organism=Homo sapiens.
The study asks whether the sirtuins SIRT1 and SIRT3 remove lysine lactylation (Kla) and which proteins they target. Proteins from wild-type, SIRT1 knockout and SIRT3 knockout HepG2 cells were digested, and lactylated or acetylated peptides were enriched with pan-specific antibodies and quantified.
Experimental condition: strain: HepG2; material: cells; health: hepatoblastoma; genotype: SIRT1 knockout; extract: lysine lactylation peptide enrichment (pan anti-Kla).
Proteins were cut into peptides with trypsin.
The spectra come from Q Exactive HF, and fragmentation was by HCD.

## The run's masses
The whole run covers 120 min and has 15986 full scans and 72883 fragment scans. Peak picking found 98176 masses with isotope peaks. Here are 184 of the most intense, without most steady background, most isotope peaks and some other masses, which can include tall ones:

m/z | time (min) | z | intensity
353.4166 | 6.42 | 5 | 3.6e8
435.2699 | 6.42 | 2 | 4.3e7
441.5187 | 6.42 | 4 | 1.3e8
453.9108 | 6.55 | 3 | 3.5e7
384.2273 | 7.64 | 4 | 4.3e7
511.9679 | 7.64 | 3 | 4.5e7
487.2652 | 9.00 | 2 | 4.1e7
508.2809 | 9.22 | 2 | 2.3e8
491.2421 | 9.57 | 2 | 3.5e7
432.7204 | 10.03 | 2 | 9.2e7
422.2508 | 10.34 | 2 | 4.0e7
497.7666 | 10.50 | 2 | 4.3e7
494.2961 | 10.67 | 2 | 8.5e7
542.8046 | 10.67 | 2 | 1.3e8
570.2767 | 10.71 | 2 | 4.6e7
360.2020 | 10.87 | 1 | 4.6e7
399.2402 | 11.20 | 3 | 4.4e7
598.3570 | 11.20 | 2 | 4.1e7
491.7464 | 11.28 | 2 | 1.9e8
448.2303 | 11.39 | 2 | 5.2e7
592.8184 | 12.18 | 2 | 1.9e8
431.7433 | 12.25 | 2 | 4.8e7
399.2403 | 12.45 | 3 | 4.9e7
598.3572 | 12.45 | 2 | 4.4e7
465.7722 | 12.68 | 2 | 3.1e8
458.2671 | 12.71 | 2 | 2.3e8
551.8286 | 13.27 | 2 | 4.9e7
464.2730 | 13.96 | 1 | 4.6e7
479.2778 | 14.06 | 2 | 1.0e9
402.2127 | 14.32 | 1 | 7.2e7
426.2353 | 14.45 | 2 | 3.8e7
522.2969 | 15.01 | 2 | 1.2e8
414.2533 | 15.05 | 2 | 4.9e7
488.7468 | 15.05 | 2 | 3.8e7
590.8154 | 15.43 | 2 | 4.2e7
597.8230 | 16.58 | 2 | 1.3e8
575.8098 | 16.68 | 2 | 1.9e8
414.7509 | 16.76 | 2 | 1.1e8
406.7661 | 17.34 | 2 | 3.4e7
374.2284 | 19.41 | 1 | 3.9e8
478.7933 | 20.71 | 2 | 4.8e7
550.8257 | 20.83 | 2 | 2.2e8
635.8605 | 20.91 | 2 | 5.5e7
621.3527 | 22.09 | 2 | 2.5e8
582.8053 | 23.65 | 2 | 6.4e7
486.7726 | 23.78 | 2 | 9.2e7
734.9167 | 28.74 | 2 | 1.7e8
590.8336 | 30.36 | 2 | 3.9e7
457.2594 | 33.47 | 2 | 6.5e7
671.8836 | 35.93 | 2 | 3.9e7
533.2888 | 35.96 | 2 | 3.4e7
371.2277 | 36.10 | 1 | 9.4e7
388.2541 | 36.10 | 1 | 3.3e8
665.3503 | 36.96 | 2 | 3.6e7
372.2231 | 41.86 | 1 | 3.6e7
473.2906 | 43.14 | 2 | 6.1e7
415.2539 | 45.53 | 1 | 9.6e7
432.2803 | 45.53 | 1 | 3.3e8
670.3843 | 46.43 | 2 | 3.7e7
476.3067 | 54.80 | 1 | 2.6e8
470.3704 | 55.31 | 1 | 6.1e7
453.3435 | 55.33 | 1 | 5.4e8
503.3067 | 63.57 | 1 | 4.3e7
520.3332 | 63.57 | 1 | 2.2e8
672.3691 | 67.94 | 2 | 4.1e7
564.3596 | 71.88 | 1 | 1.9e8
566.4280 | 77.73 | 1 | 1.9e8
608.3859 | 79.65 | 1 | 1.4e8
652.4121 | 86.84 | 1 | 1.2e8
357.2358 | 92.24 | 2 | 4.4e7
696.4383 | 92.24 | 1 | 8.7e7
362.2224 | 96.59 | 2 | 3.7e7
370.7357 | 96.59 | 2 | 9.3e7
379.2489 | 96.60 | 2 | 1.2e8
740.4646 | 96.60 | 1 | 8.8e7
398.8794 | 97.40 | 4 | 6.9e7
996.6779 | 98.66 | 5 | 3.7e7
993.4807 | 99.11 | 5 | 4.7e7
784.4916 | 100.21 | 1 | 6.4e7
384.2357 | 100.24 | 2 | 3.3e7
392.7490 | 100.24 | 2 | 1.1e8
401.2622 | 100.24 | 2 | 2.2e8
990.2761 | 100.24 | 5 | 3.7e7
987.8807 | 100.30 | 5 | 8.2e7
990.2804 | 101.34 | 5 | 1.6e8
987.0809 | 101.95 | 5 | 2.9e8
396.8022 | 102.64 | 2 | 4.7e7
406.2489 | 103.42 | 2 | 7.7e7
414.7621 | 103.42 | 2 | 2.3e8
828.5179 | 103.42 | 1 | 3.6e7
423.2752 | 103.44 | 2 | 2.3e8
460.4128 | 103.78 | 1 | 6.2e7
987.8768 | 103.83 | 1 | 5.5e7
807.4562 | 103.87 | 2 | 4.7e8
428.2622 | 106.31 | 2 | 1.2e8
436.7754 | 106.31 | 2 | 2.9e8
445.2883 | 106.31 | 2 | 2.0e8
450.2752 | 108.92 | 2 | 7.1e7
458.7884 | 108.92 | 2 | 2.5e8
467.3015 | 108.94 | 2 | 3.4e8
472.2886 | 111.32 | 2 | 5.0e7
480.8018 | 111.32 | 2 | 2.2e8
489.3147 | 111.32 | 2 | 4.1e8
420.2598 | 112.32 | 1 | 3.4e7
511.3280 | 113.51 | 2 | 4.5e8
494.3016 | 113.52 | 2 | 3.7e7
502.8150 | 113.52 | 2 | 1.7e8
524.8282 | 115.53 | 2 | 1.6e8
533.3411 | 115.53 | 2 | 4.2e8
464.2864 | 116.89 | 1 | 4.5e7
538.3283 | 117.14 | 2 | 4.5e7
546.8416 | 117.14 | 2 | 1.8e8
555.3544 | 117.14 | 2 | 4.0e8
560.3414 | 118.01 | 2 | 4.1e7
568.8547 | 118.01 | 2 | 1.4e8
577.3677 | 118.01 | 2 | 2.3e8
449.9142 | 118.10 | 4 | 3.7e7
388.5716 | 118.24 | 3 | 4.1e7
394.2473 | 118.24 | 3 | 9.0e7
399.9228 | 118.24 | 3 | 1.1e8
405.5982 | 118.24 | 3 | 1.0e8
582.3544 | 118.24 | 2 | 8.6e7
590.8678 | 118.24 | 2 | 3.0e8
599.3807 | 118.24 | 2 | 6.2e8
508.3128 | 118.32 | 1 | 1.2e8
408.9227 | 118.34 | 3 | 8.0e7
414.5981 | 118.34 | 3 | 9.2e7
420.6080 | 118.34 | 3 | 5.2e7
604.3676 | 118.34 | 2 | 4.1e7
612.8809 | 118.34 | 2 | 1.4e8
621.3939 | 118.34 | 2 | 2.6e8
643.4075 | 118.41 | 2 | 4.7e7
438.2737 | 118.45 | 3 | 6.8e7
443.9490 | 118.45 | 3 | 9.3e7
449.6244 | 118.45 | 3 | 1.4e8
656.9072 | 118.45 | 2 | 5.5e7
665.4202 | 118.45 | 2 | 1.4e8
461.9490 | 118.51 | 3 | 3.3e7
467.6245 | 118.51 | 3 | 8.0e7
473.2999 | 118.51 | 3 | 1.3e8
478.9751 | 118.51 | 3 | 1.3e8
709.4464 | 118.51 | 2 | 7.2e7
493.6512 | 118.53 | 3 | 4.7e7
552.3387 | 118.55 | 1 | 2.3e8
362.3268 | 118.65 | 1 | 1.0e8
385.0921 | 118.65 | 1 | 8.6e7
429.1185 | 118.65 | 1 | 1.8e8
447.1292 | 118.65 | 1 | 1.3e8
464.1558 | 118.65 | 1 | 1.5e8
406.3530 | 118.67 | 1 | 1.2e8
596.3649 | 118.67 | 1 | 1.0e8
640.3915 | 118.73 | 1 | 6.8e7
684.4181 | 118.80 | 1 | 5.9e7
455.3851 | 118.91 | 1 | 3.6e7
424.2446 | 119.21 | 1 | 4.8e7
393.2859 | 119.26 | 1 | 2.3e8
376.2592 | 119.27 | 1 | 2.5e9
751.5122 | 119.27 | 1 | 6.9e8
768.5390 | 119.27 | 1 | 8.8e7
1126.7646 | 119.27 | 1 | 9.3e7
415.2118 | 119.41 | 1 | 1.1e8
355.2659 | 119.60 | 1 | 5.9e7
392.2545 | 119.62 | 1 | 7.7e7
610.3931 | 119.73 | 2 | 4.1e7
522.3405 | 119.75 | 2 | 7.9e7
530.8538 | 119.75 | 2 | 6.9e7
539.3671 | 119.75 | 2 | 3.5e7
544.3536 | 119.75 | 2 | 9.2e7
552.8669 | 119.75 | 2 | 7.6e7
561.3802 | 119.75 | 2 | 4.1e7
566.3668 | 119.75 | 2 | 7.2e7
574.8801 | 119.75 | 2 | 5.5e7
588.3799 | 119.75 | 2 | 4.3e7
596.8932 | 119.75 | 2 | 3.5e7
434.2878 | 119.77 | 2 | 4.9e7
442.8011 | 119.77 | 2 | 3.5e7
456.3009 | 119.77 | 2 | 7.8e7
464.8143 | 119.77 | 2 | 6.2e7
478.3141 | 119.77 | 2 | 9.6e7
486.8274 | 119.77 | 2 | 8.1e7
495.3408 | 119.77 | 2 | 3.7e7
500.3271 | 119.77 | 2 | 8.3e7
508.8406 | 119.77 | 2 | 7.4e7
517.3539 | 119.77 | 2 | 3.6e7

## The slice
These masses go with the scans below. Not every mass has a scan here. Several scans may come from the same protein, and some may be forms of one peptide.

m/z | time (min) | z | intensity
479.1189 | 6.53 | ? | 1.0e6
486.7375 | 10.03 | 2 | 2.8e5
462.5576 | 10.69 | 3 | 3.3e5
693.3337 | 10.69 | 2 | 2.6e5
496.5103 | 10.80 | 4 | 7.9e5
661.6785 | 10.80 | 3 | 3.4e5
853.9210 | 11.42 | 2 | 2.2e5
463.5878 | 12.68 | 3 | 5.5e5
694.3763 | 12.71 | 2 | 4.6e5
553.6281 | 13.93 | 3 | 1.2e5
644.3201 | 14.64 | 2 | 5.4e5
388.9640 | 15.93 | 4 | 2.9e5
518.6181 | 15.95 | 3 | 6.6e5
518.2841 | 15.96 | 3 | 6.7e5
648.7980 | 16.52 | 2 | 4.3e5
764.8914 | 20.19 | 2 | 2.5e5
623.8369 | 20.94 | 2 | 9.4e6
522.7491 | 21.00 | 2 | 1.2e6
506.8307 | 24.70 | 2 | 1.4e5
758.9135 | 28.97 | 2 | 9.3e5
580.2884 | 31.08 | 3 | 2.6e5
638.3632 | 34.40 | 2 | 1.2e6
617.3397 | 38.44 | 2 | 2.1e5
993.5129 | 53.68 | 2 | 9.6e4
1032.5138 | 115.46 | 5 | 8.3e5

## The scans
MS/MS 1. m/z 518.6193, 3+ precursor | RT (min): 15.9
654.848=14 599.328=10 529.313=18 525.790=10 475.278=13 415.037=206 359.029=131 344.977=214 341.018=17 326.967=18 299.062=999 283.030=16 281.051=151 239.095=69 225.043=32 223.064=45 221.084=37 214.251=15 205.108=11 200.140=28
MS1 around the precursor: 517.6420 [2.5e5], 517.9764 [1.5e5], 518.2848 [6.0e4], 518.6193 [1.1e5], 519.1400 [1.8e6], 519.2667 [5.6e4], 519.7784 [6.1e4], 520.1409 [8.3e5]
Labelled peaks: y(4) (529.313) | y(9)^2 (525.790) | y(10)^2 +F (599.328) | y(11)-17^2 (654.848) | a(2) (200.140)
Sequence: NIQFAHANKPK[Lactyl]GR selected as M+1
Probability: 35%

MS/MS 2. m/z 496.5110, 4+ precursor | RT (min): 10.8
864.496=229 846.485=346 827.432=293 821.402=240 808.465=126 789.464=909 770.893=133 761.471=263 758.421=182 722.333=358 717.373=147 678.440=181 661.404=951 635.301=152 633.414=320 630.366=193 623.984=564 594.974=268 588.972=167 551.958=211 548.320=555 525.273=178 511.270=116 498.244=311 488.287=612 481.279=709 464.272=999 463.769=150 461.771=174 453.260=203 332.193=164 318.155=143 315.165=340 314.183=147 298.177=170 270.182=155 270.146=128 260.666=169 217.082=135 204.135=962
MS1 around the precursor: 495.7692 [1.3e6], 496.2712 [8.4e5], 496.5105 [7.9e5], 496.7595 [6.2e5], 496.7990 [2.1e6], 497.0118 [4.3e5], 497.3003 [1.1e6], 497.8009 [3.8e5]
Labelled peaks: y(4) (498.244) | y(5) +H (635.301) | y(5)^2 (318.155) | y(6) +S (722.333) | y(7) +V (821.402) | y(12)^2 (770.893) | y(13)^2 +L (827.432) | y(13)^3 (551.958) | y(14)^3 +E (594.974) | y(15)^3 +S (623.984)
Sequence: LSELERPHK[Lactyl]VSHGHER
Probability: 75%

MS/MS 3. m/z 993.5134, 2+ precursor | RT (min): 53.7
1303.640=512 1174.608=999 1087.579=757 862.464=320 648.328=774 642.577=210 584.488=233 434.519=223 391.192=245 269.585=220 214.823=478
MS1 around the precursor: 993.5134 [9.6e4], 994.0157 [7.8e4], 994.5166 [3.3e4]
Labelled peaks: y(3) +ESR (391.192) | y(5) +GK[Lactyl] (648.328) | y(7) +TL (862.464) | y(9) +PQ (1087.579) | y(10) +S (1174.608) | y(11) +E (1303.640)
Sequence: LLSGPSQESPQTLGK[Lactyl]ESR
Probability: 40%

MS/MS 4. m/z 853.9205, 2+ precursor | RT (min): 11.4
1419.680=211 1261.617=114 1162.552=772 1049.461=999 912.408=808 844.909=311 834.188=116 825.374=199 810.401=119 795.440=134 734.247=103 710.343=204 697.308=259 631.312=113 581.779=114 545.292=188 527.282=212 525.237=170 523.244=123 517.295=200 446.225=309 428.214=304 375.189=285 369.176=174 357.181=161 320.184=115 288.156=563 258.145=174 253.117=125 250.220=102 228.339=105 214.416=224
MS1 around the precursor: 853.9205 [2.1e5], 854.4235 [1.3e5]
Labelled peaks: y(5) (523.244) | y(7) +SS (697.308) | y(8) +Q (825.374) | y(9) +S (912.408) | y(10) +H (1049.461) | y(10)^2 (525.237) | y(11) +L (1162.552) | y(11)^2 (581.779) | y(12) +V (1261.617) | y(12)^2 (631.312) | y(14) +SA (1419.680) | y(14)^2 (710.343) | y(15)^2 +K[Lactyl] (810.401) | b(2) +SK[Lactyl] (288.156) | b(3) +S (375.189) | b(4) +A (446.225) | b(5) +V (545.292) | b(7) +LH (795.440) | b(3)-18 (357.181) | b(4)-18 (428.214) | b(5)-18 (527.282) | precursor-18^2 (844.909) | int. SAV (258.145)
Sequence: SK[Lactyl]SAVLHSQSSSSSSR
Probability: 75%

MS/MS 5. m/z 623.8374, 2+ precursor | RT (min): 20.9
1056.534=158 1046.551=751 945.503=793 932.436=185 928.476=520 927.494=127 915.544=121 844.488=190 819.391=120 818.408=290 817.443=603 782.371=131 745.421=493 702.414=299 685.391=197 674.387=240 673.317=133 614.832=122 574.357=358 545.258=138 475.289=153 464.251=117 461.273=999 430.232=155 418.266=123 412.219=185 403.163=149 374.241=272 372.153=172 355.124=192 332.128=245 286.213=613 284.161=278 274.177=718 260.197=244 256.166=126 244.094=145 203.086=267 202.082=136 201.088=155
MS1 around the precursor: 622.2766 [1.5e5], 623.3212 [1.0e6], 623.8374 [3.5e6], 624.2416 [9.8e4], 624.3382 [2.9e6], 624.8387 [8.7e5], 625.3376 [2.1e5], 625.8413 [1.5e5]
Labelled peaks: y(2) +IK (260.197) | y(3) +N (374.241) | y(4) +S (461.273) | y(5) +I (574.357) | y(6) +Q (702.414) | y(7) +D (817.443) | y(8) +Q (945.503) | y(9) +T (1046.551) | b(3) +K[Lactyl]TQ (430.232) | b(4) +D (545.258) | b(5) +Q (673.317) | y(6)-17 (685.391) | y(8)-18 (927.494) | y(8)-17 (928.476) | y(8)-18^2 (464.251) | b(2)-18 (284.161) | b(3)-18 (412.219) | a(2) (274.177) | precursor-18^2 (614.832) | int. SN (202.082) | int. QD (244.094) | int. QDQ (372.153)
Sequence: K[Lactyl]TQDQISNIK
Probability: 75%

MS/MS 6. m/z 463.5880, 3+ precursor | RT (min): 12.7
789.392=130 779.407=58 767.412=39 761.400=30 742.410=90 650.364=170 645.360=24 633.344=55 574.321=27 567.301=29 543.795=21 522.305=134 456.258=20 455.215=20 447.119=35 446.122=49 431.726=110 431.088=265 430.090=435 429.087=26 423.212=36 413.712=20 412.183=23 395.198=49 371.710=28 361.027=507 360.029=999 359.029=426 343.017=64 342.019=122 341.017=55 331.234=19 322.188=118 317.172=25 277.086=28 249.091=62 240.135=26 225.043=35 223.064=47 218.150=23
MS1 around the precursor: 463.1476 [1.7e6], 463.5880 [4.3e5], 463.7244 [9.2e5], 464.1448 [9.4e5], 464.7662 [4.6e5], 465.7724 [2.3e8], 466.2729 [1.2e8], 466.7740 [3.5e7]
Labelled peaks: y(2) +AK (218.150) | y(3) +L (331.234) | y(6) +GAD (574.321) | y(7) +A (645.360) | y(8) +P (742.410) | y(8)^2 (371.710) | y(11)^2 +SEK (543.795)
Sequence: TK[Lactyl]SEKPAGADLAK selected as M+1
Probability: 40%

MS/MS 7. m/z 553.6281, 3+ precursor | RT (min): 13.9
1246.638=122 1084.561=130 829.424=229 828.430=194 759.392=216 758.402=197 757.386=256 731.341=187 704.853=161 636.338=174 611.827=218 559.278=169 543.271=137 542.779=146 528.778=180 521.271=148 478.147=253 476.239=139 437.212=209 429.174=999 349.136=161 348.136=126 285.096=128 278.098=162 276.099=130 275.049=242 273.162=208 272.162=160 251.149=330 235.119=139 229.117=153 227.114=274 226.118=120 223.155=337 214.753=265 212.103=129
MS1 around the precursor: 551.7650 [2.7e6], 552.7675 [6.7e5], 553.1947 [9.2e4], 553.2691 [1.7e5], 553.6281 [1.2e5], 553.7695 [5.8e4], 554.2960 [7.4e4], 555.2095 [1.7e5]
Labelled peaks: y(4) (476.239) | y(11)^2 (611.827) | y(13)^2 +GE (704.853) | b(2) +HL (251.149) | b(4) +GE (437.212) | b(10)^2 (542.779) | a(2) (223.155)
Sequence: HLGEPHGK[Lactyl]GVVSQNK
Probability: 35%

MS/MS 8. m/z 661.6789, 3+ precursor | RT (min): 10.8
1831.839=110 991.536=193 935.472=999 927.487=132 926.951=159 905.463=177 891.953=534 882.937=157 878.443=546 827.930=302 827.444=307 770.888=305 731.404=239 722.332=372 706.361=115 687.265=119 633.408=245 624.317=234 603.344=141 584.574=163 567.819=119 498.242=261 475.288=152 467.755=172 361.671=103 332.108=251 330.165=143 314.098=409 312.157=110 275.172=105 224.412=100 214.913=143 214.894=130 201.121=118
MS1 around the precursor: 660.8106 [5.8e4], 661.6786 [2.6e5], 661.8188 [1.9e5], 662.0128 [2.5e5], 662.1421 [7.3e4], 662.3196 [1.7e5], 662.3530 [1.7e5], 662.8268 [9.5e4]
Labelled peaks: y(4) (498.242) | y(6) +SH (722.332) | y(6)^2 (361.671) | y(11)^2 (706.361) | y(12)^2 +E (770.888) | y(14)^2 +EL (891.953) | y(15)^2 +S (935.472) | b(2) +LS (201.121) | b(3) +E (330.165) | y(14)-18^2 (882.937) | y(15)-17^2 (926.951) | b(3)-18 (312.157)
Sequence: LSELERPHK[Lactyl]VSHGHER
Probability: 35%

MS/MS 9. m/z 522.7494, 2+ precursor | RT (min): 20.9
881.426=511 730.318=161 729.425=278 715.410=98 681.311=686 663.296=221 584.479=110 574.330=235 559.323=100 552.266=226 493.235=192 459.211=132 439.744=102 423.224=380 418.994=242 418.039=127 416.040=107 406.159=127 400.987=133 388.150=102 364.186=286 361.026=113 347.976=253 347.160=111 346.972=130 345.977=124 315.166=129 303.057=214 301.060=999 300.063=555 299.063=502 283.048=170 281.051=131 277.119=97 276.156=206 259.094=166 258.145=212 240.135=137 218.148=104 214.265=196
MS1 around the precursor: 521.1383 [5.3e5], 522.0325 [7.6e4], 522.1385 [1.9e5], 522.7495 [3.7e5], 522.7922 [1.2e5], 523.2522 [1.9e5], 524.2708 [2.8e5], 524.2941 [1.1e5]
Labelled peaks: y(2) +EK (276.156) | y(3) +F (423.224) | y(4) +E (552.266) | y(5) +E (681.311) | y(6) +K[Lactyl] (881.426) | b(2) +YK[Lactyl] (364.186) | b(3) +E (493.235) | y(2)-18 (258.145) | y(5)-18 (663.296) | b(2)-17 (347.160) | int. EEF-18 (388.150) | int. EEF (406.159) | int. K[Lactyl]EE (459.211)
Sequence: YK[Lactyl]EEFEK
Probability: 75%

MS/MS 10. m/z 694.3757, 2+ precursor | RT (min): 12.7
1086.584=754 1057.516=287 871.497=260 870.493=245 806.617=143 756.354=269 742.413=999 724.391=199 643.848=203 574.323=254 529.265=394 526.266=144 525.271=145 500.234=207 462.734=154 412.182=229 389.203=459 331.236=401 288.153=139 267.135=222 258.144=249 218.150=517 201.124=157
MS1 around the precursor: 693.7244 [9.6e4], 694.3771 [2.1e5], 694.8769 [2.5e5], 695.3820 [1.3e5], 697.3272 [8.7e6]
Labelled peaks: y(2) +AK (218.150) | y(3) +L (331.236) | y(6) +GAD (574.323) | y(8) +PA (742.413) | y(9) +K (870.493) | y(11) +SE (1086.584) | y(12)^2 +K[Lactyl] (643.848) | b(3) +TK[Lactyl]S (389.203) | b(10) (1057.516) | b(10)^2 (529.265) | y(2)-17 (201.124) | y(8)-18 (724.391) | b(4)-18 (500.234) | int. EK (258.144) | int. PAGAD (412.182) | int. PAGADL (525.271) | y(9)+i (871.497)
Sequence: TK[Lactyl]SEKPAGADLAK
Probability: 75%

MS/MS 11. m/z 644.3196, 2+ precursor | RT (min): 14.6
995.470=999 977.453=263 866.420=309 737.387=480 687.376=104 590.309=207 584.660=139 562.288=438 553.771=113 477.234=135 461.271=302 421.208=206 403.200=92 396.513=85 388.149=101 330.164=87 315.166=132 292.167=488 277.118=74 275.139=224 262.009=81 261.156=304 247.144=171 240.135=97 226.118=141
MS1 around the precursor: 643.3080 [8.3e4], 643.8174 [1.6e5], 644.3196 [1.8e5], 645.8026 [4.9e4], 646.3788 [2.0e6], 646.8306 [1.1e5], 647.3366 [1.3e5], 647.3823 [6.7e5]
Labelled peaks: y(2) +NK (261.156) | y(3) +K[Lactyl] (461.271) | y(4) +E (590.309) | y(5) +F (737.387) | y(6) +E (866.420) | y(7) +E (995.470) | y(8)^2 +K (562.288) | b(2) +YK (292.167) | b(3) +E (421.208) | y(7)-18 (977.453) | y(8)-17^2 (553.771) | b(2)-17 (275.139) | b(3)-18 (403.200) | int. EF (277.118) | int. K[Lactyl]N (315.166) | int. EK[Lactyl] (330.164) | int. FEK[Lactyl] (477.234)
Sequence: YKEEFEK[Lactyl]NK selected as M+1
Probability: 80%
Not ruled out: YKEEFEKNK[Lactyl] selected as M+1 (confidence 10%)
The doubt is over which residue is modified.

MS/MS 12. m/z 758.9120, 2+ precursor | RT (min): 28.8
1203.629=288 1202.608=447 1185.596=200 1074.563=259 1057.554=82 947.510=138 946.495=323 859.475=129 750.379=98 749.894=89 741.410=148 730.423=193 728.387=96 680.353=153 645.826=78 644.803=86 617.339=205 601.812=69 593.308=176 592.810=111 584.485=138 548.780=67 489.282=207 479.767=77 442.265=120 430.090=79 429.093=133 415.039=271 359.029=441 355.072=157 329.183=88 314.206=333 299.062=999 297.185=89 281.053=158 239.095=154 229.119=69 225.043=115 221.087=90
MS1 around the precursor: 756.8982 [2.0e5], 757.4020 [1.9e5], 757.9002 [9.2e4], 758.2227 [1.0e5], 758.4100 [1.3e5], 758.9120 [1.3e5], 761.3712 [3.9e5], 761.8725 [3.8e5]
Labelled peaks: y(4) (489.282) | y(5) +Q (617.339) | y(6) +L (730.423) | y(7) +E (859.475) | y(8) +S (946.495) | y(9) +Q (1074.563) | y(10) +Q (1202.608) | y(10)^2 (601.812) | b(2) +LK[Lactyl] (314.206) | b(3) +Q (442.265) | y(10)-17 (1185.596) | y(10)-18^2 (592.810) | y(10)-17^2 (593.308) | b(2)-17 (297.185) | b(9)-18^2 (548.780) | precursor-17^2 (749.894) | int. K[Lactyl]Q (329.183)
Sequence: LK[Lactyl]QQSELQSQVR selected as M+1
Probability: 90%

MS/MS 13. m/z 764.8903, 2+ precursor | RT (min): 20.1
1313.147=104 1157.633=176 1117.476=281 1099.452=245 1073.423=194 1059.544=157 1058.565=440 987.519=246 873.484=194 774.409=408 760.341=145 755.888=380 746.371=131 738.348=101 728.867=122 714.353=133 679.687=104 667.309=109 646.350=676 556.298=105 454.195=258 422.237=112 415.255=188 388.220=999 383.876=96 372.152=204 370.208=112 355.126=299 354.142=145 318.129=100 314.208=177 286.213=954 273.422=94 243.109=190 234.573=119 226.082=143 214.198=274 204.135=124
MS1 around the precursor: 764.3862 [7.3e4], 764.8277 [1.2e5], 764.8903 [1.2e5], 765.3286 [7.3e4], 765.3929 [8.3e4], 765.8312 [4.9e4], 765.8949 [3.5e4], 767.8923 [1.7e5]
Labelled peaks: y(5) (646.350) | y(6) +Q (774.409) | y(7) +V (873.484) | y(8) +N (987.519) | y(9) +A (1058.565) | y(10) +V (1157.633) | b(2) +QN (243.109) | b(3) +E (372.152) | b(2)-17 (226.082) | b(3)-18 (354.142) | b(3)-17 (355.126) | b(4)-17 (454.195) | b(7)-17 (738.348) | precursor-18^2 (755.888)
Sequence: QNEVANVQPSSK[Lactyl]R
Probability: 90%

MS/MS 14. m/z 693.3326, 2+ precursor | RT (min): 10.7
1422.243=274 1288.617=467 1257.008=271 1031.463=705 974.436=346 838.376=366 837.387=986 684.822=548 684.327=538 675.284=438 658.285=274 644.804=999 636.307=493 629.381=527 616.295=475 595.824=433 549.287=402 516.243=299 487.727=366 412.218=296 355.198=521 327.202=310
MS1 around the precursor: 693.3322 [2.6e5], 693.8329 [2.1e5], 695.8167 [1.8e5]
Labelled peaks: y(7) (837.387) | y(8) +H (974.436) | y(8)^2 (487.727) | y(9) +G (1031.463) | y(9)^2 (516.243) | y(10)^2 +K[Lactyl] (616.295) | y(11) +G (1288.617) | y(11)^2 (644.804) | b(3) +PGK[Lactyl] (355.198) | b(4) +G (412.218) | b(5) +H (549.287) | b(6) +S (636.307) | a(3) (327.202) | precursor-18^2 (684.327) | precursor-17^2 (684.822)
Sequence: PGK[Lactyl]GHSNAFQDR
Probability: 90%

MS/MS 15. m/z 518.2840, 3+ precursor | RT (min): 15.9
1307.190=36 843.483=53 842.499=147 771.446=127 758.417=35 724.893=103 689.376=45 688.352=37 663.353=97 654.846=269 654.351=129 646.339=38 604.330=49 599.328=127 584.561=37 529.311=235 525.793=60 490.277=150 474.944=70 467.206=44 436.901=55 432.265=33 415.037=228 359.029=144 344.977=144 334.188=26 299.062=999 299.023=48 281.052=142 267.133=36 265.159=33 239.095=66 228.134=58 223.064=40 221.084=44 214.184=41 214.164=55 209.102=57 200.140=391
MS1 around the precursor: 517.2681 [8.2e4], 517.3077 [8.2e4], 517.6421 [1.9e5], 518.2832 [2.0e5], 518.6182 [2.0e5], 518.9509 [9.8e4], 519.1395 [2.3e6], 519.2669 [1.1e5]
Labelled peaks: y(3) +K[Lactyl]GR (432.265) | y(4) +P (529.311) | y(4)^2 (265.159) | y(6) +NK (771.446) | y(7) +A (842.499) | y(8)^2 +H (490.277) | y(9)^2 +A (525.793) | y(10)^2 +F (599.328) | y(11)^2 +Q (663.353) | b(2) +NI (228.134) | y(11)-17^2 (654.846) | a(2) (200.140)
Sequence: NIQFAHANKPK[Lactyl]GR
Probability: 70%

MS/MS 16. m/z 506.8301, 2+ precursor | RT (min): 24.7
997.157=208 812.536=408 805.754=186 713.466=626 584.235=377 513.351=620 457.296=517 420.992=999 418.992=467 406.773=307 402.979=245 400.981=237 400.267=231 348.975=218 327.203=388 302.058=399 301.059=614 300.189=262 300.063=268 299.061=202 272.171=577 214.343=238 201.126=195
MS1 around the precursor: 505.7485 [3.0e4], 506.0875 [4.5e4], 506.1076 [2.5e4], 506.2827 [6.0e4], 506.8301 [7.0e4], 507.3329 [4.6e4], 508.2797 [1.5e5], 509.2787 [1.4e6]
Labelled peaks: y(2) +PR (272.171) | y(3) +K (400.267) | y(4) +L (513.351) | y(5) +K[Lactyl] (713.466) | y(6) +V (812.536) | y(6)^2 (406.773) | y(7)^2 +T (457.296) | b(2) +VT (201.126) | b(3) +V (300.189)
Sequence: VTVK[Lactyl]LKPR
Probability: 75%

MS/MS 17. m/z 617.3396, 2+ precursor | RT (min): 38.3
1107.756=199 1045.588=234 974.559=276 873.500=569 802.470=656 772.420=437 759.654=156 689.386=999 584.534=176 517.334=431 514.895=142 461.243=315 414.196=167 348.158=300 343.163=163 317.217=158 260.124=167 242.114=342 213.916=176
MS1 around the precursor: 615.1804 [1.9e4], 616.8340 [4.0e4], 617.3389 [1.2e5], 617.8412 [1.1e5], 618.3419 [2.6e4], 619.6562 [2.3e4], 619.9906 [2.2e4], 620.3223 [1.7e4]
Labelled peaks: y(3) +GLK (317.217) | y(4) +K[Lactyl] (517.334) | y(6) +GD (689.386) | y(7) +L (802.470) | y(8) +A (873.500) | y(9) +T (974.559) | y(10) +A (1045.588) | b(3) +TSA (260.124) | b(3)-18 (242.114) | b(4)-18 (343.163) | b(5)-18 (414.196)
Sequence: TSATALGDK[Lactyl]GLK
Probability: 75%

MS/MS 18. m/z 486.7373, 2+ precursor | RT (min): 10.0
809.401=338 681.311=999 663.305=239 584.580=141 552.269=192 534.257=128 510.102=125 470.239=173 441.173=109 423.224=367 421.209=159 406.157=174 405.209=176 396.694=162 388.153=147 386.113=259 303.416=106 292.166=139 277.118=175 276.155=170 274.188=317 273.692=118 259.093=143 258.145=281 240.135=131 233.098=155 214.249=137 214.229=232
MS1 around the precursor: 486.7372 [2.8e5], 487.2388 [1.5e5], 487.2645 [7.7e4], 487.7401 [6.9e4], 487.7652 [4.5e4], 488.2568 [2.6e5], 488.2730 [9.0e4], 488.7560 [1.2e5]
Labelled peaks: y(2) +EK (276.155) | y(3) +F (423.224) | y(4) +E (552.269) | y(5) +E (681.311) | y(6) +K (809.401) | y(6)^2 (405.209) | b(2) +YK (292.166) | b(3) +E (421.209) | y(2)-18 (258.145) | y(4)-18 (534.257) | y(5)-18 (663.305) | y(6)-17^2 (396.694) | int. EE (259.093) | int. EF (277.118)
Sequence: YKEEFEK
Probability: 99%

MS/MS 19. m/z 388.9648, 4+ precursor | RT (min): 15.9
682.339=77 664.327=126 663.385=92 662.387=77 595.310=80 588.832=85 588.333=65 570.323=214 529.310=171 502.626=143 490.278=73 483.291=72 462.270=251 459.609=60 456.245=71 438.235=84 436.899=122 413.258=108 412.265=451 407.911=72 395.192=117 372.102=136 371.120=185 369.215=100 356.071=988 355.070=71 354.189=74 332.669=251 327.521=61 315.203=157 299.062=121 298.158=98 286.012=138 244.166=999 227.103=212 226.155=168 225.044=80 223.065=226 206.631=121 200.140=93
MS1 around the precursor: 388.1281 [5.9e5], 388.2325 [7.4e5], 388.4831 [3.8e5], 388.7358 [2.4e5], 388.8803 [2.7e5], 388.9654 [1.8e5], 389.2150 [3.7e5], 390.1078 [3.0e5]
Labelled peaks: y(4) (529.310) | y(8)^2 (490.278) | a(2) (200.140)
Sequence: NIQFAHANKPK[Lactyl]GR
Probability: 35%

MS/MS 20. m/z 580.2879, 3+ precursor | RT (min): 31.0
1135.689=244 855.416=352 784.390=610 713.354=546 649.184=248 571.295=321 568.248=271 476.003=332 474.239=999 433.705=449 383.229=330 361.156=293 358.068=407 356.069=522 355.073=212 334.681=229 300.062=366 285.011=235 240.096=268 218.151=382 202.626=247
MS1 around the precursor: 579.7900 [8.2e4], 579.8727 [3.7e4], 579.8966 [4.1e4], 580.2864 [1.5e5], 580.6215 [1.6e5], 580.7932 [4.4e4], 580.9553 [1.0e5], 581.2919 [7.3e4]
Labelled peaks: y(6) (713.354) | y(7) +A (784.390) | y(8) +A (855.416) | b(2) +K[Lactyl]C[Carbamidomethyl] (361.156) | b(3) +L (474.239) | b(4) +P (571.295) | b(5)^2 +P (334.681) | b(7)-18^2 (433.705)
Sequence: K[Lactyl]C[Carbamidomethyl]LPPSEAASDNHLK
Probability: 75%

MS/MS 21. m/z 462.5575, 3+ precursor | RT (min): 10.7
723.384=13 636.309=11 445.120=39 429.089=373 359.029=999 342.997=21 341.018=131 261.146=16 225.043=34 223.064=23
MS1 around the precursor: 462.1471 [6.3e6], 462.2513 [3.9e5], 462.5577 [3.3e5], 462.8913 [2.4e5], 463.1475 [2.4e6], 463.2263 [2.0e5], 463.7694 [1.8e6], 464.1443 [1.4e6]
Labelled peaks: none
Sequence: unassigned

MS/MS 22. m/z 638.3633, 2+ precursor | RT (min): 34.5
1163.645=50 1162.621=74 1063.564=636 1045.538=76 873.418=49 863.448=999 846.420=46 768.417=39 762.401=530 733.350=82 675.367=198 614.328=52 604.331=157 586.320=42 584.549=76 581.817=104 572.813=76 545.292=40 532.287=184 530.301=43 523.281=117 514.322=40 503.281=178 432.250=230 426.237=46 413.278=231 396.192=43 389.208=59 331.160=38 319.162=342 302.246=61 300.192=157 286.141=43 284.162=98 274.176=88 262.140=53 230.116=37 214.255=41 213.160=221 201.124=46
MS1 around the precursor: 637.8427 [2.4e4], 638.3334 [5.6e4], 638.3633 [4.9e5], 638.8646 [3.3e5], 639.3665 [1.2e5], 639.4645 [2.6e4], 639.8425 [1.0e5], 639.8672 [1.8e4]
Labelled peaks: y(2) +DK (262.140) | y(3) +G (319.162) | y(4) +L (432.250) | y(5) +A (503.281) | y(6) +T (604.331) | y(7) +A (675.367) | y(8) +S (762.401) | y(9) +T (863.448) | y(10) +K[Lactyl] (1063.564) | y(10)^2 (532.287) | y(11) +V (1162.621) | y(11)^2 (581.817) | b(2) +IV (213.160) | b(3) +K[Lactyl] (413.278) | b(4) +T (514.322) | y(6)-18 (586.320) | y(9)-17 (846.420) | y(10)-18^2 (523.281) | y(11)-18^2 (572.813) | int. LGD (286.141) | int. VK[Lactyl] (300.192) | int. SATA (331.160)
Sequence: IVK[Lactyl]TSATALGDK
Probability: 75%

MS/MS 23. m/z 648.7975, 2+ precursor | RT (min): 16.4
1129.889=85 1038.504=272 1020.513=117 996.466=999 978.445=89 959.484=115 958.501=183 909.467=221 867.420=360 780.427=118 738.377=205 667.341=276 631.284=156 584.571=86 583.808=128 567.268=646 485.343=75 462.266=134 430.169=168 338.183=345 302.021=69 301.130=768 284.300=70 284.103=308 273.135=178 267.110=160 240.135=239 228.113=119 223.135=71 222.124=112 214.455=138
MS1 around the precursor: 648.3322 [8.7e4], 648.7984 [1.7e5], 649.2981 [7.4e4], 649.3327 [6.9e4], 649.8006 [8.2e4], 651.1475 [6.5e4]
Labelled peaks: y(3) +K[Lactyl]SR (462.266) | y(5) +FE (738.377) | y(6) +E (867.420) | y(7) +E (996.466) | y(8)^2 +H (567.268) | b(2) +YH (301.130) | b(3) +E (430.169) | y(7)-18 (978.445) | a(2) (273.135) | int. HE (267.110)
Sequence: YHEEFEK[Lactyl]SR
Probability: 70%

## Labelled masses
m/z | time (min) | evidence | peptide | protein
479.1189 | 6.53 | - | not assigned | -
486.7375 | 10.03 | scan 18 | YKEEFEK | LASP1
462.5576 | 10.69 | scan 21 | not assigned | -
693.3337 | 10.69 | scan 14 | PGK[Lactyl]GHSNAFQDR | ELOA
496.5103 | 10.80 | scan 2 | LSELERPHK[Lactyl]VSHGHER (uncertain) | ELOA, if the peptide is right
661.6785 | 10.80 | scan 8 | LSELERPHK[Lactyl]VSHGHER (only a guess) | ELOA, if the peptide is right
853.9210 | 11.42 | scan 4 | SK[Lactyl]SAVLHSQSSSSSSR (uncertain) | CHD1L, if the peptide is right
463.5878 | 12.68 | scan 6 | TK[Lactyl]SEKPAGADLAK selected as M+1 (only a guess) | ELOA, if the peptide is right
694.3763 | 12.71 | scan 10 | TK[Lactyl]SEKPAGADLAK (uncertain) | ELOA, if the peptide is right
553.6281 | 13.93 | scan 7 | HLGEPHGK[Lactyl]GVVSQNK (only a guess) | ELOA, if the peptide is right
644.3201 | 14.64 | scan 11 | YKEEFEK[Lactyl]NK selected as M+1 (site uncertain) | LASP1
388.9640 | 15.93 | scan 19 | NIQFAHANKPK[Lactyl]GR (only a guess) | ELOA, if the peptide is right
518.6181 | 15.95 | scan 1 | NIQFAHANKPK[Lactyl]GR selected as M+1 (only a guess) | ELOA, if the peptide is right
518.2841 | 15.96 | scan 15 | NIQFAHANKPK[Lactyl]GR (uncertain) | ELOA, if the peptide is right
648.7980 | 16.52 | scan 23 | YHEEFEK[Lactyl]SR (uncertain) | LASP1, if the peptide is right
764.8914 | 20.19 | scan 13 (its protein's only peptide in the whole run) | QNEVANVQPSSK[Lactyl]R | PAXIP1 (rests on one peptide)
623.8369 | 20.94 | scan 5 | K[Lactyl]TQDQISNIK (uncertain) | LASP1, if the peptide is right
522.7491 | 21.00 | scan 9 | YK[Lactyl]EEFEK (uncertain) | LASP1, if the peptide is right
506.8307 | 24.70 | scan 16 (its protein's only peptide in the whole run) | VTVK[Lactyl]LKPR (uncertain) | KMT2C, if the peptide is right (rests on one peptide)
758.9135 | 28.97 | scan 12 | LK[Lactyl]QQSELQSQVR selected as M+1 | LASP1
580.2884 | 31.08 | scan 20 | K[Lactyl]C[Carbamidomethyl]LPPSEAASDNHLK (uncertain) | ELOA, if the peptide is right
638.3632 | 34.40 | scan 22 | IVK[Lactyl]TSATALGDK (uncertain) | ELOA, if the peptide is right
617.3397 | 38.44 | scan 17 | TSATALGDK[Lactyl]GLK (uncertain) | ELOA, if the peptide is right
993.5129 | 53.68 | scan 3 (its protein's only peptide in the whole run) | LLSGPSQESPQTLGK[Lactyl]ESR (only a guess) | REPIN1, if the peptide is right (rests on one peptide)
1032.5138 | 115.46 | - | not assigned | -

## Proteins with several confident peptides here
- Scans 11, 12 and 18: 3 peptides of LIM and SH3 domain protein 1 (LASP1, Q14847). These scans cover residues 74-94 of its 261 residues. Scans 5, 9 and 23 may belong here too.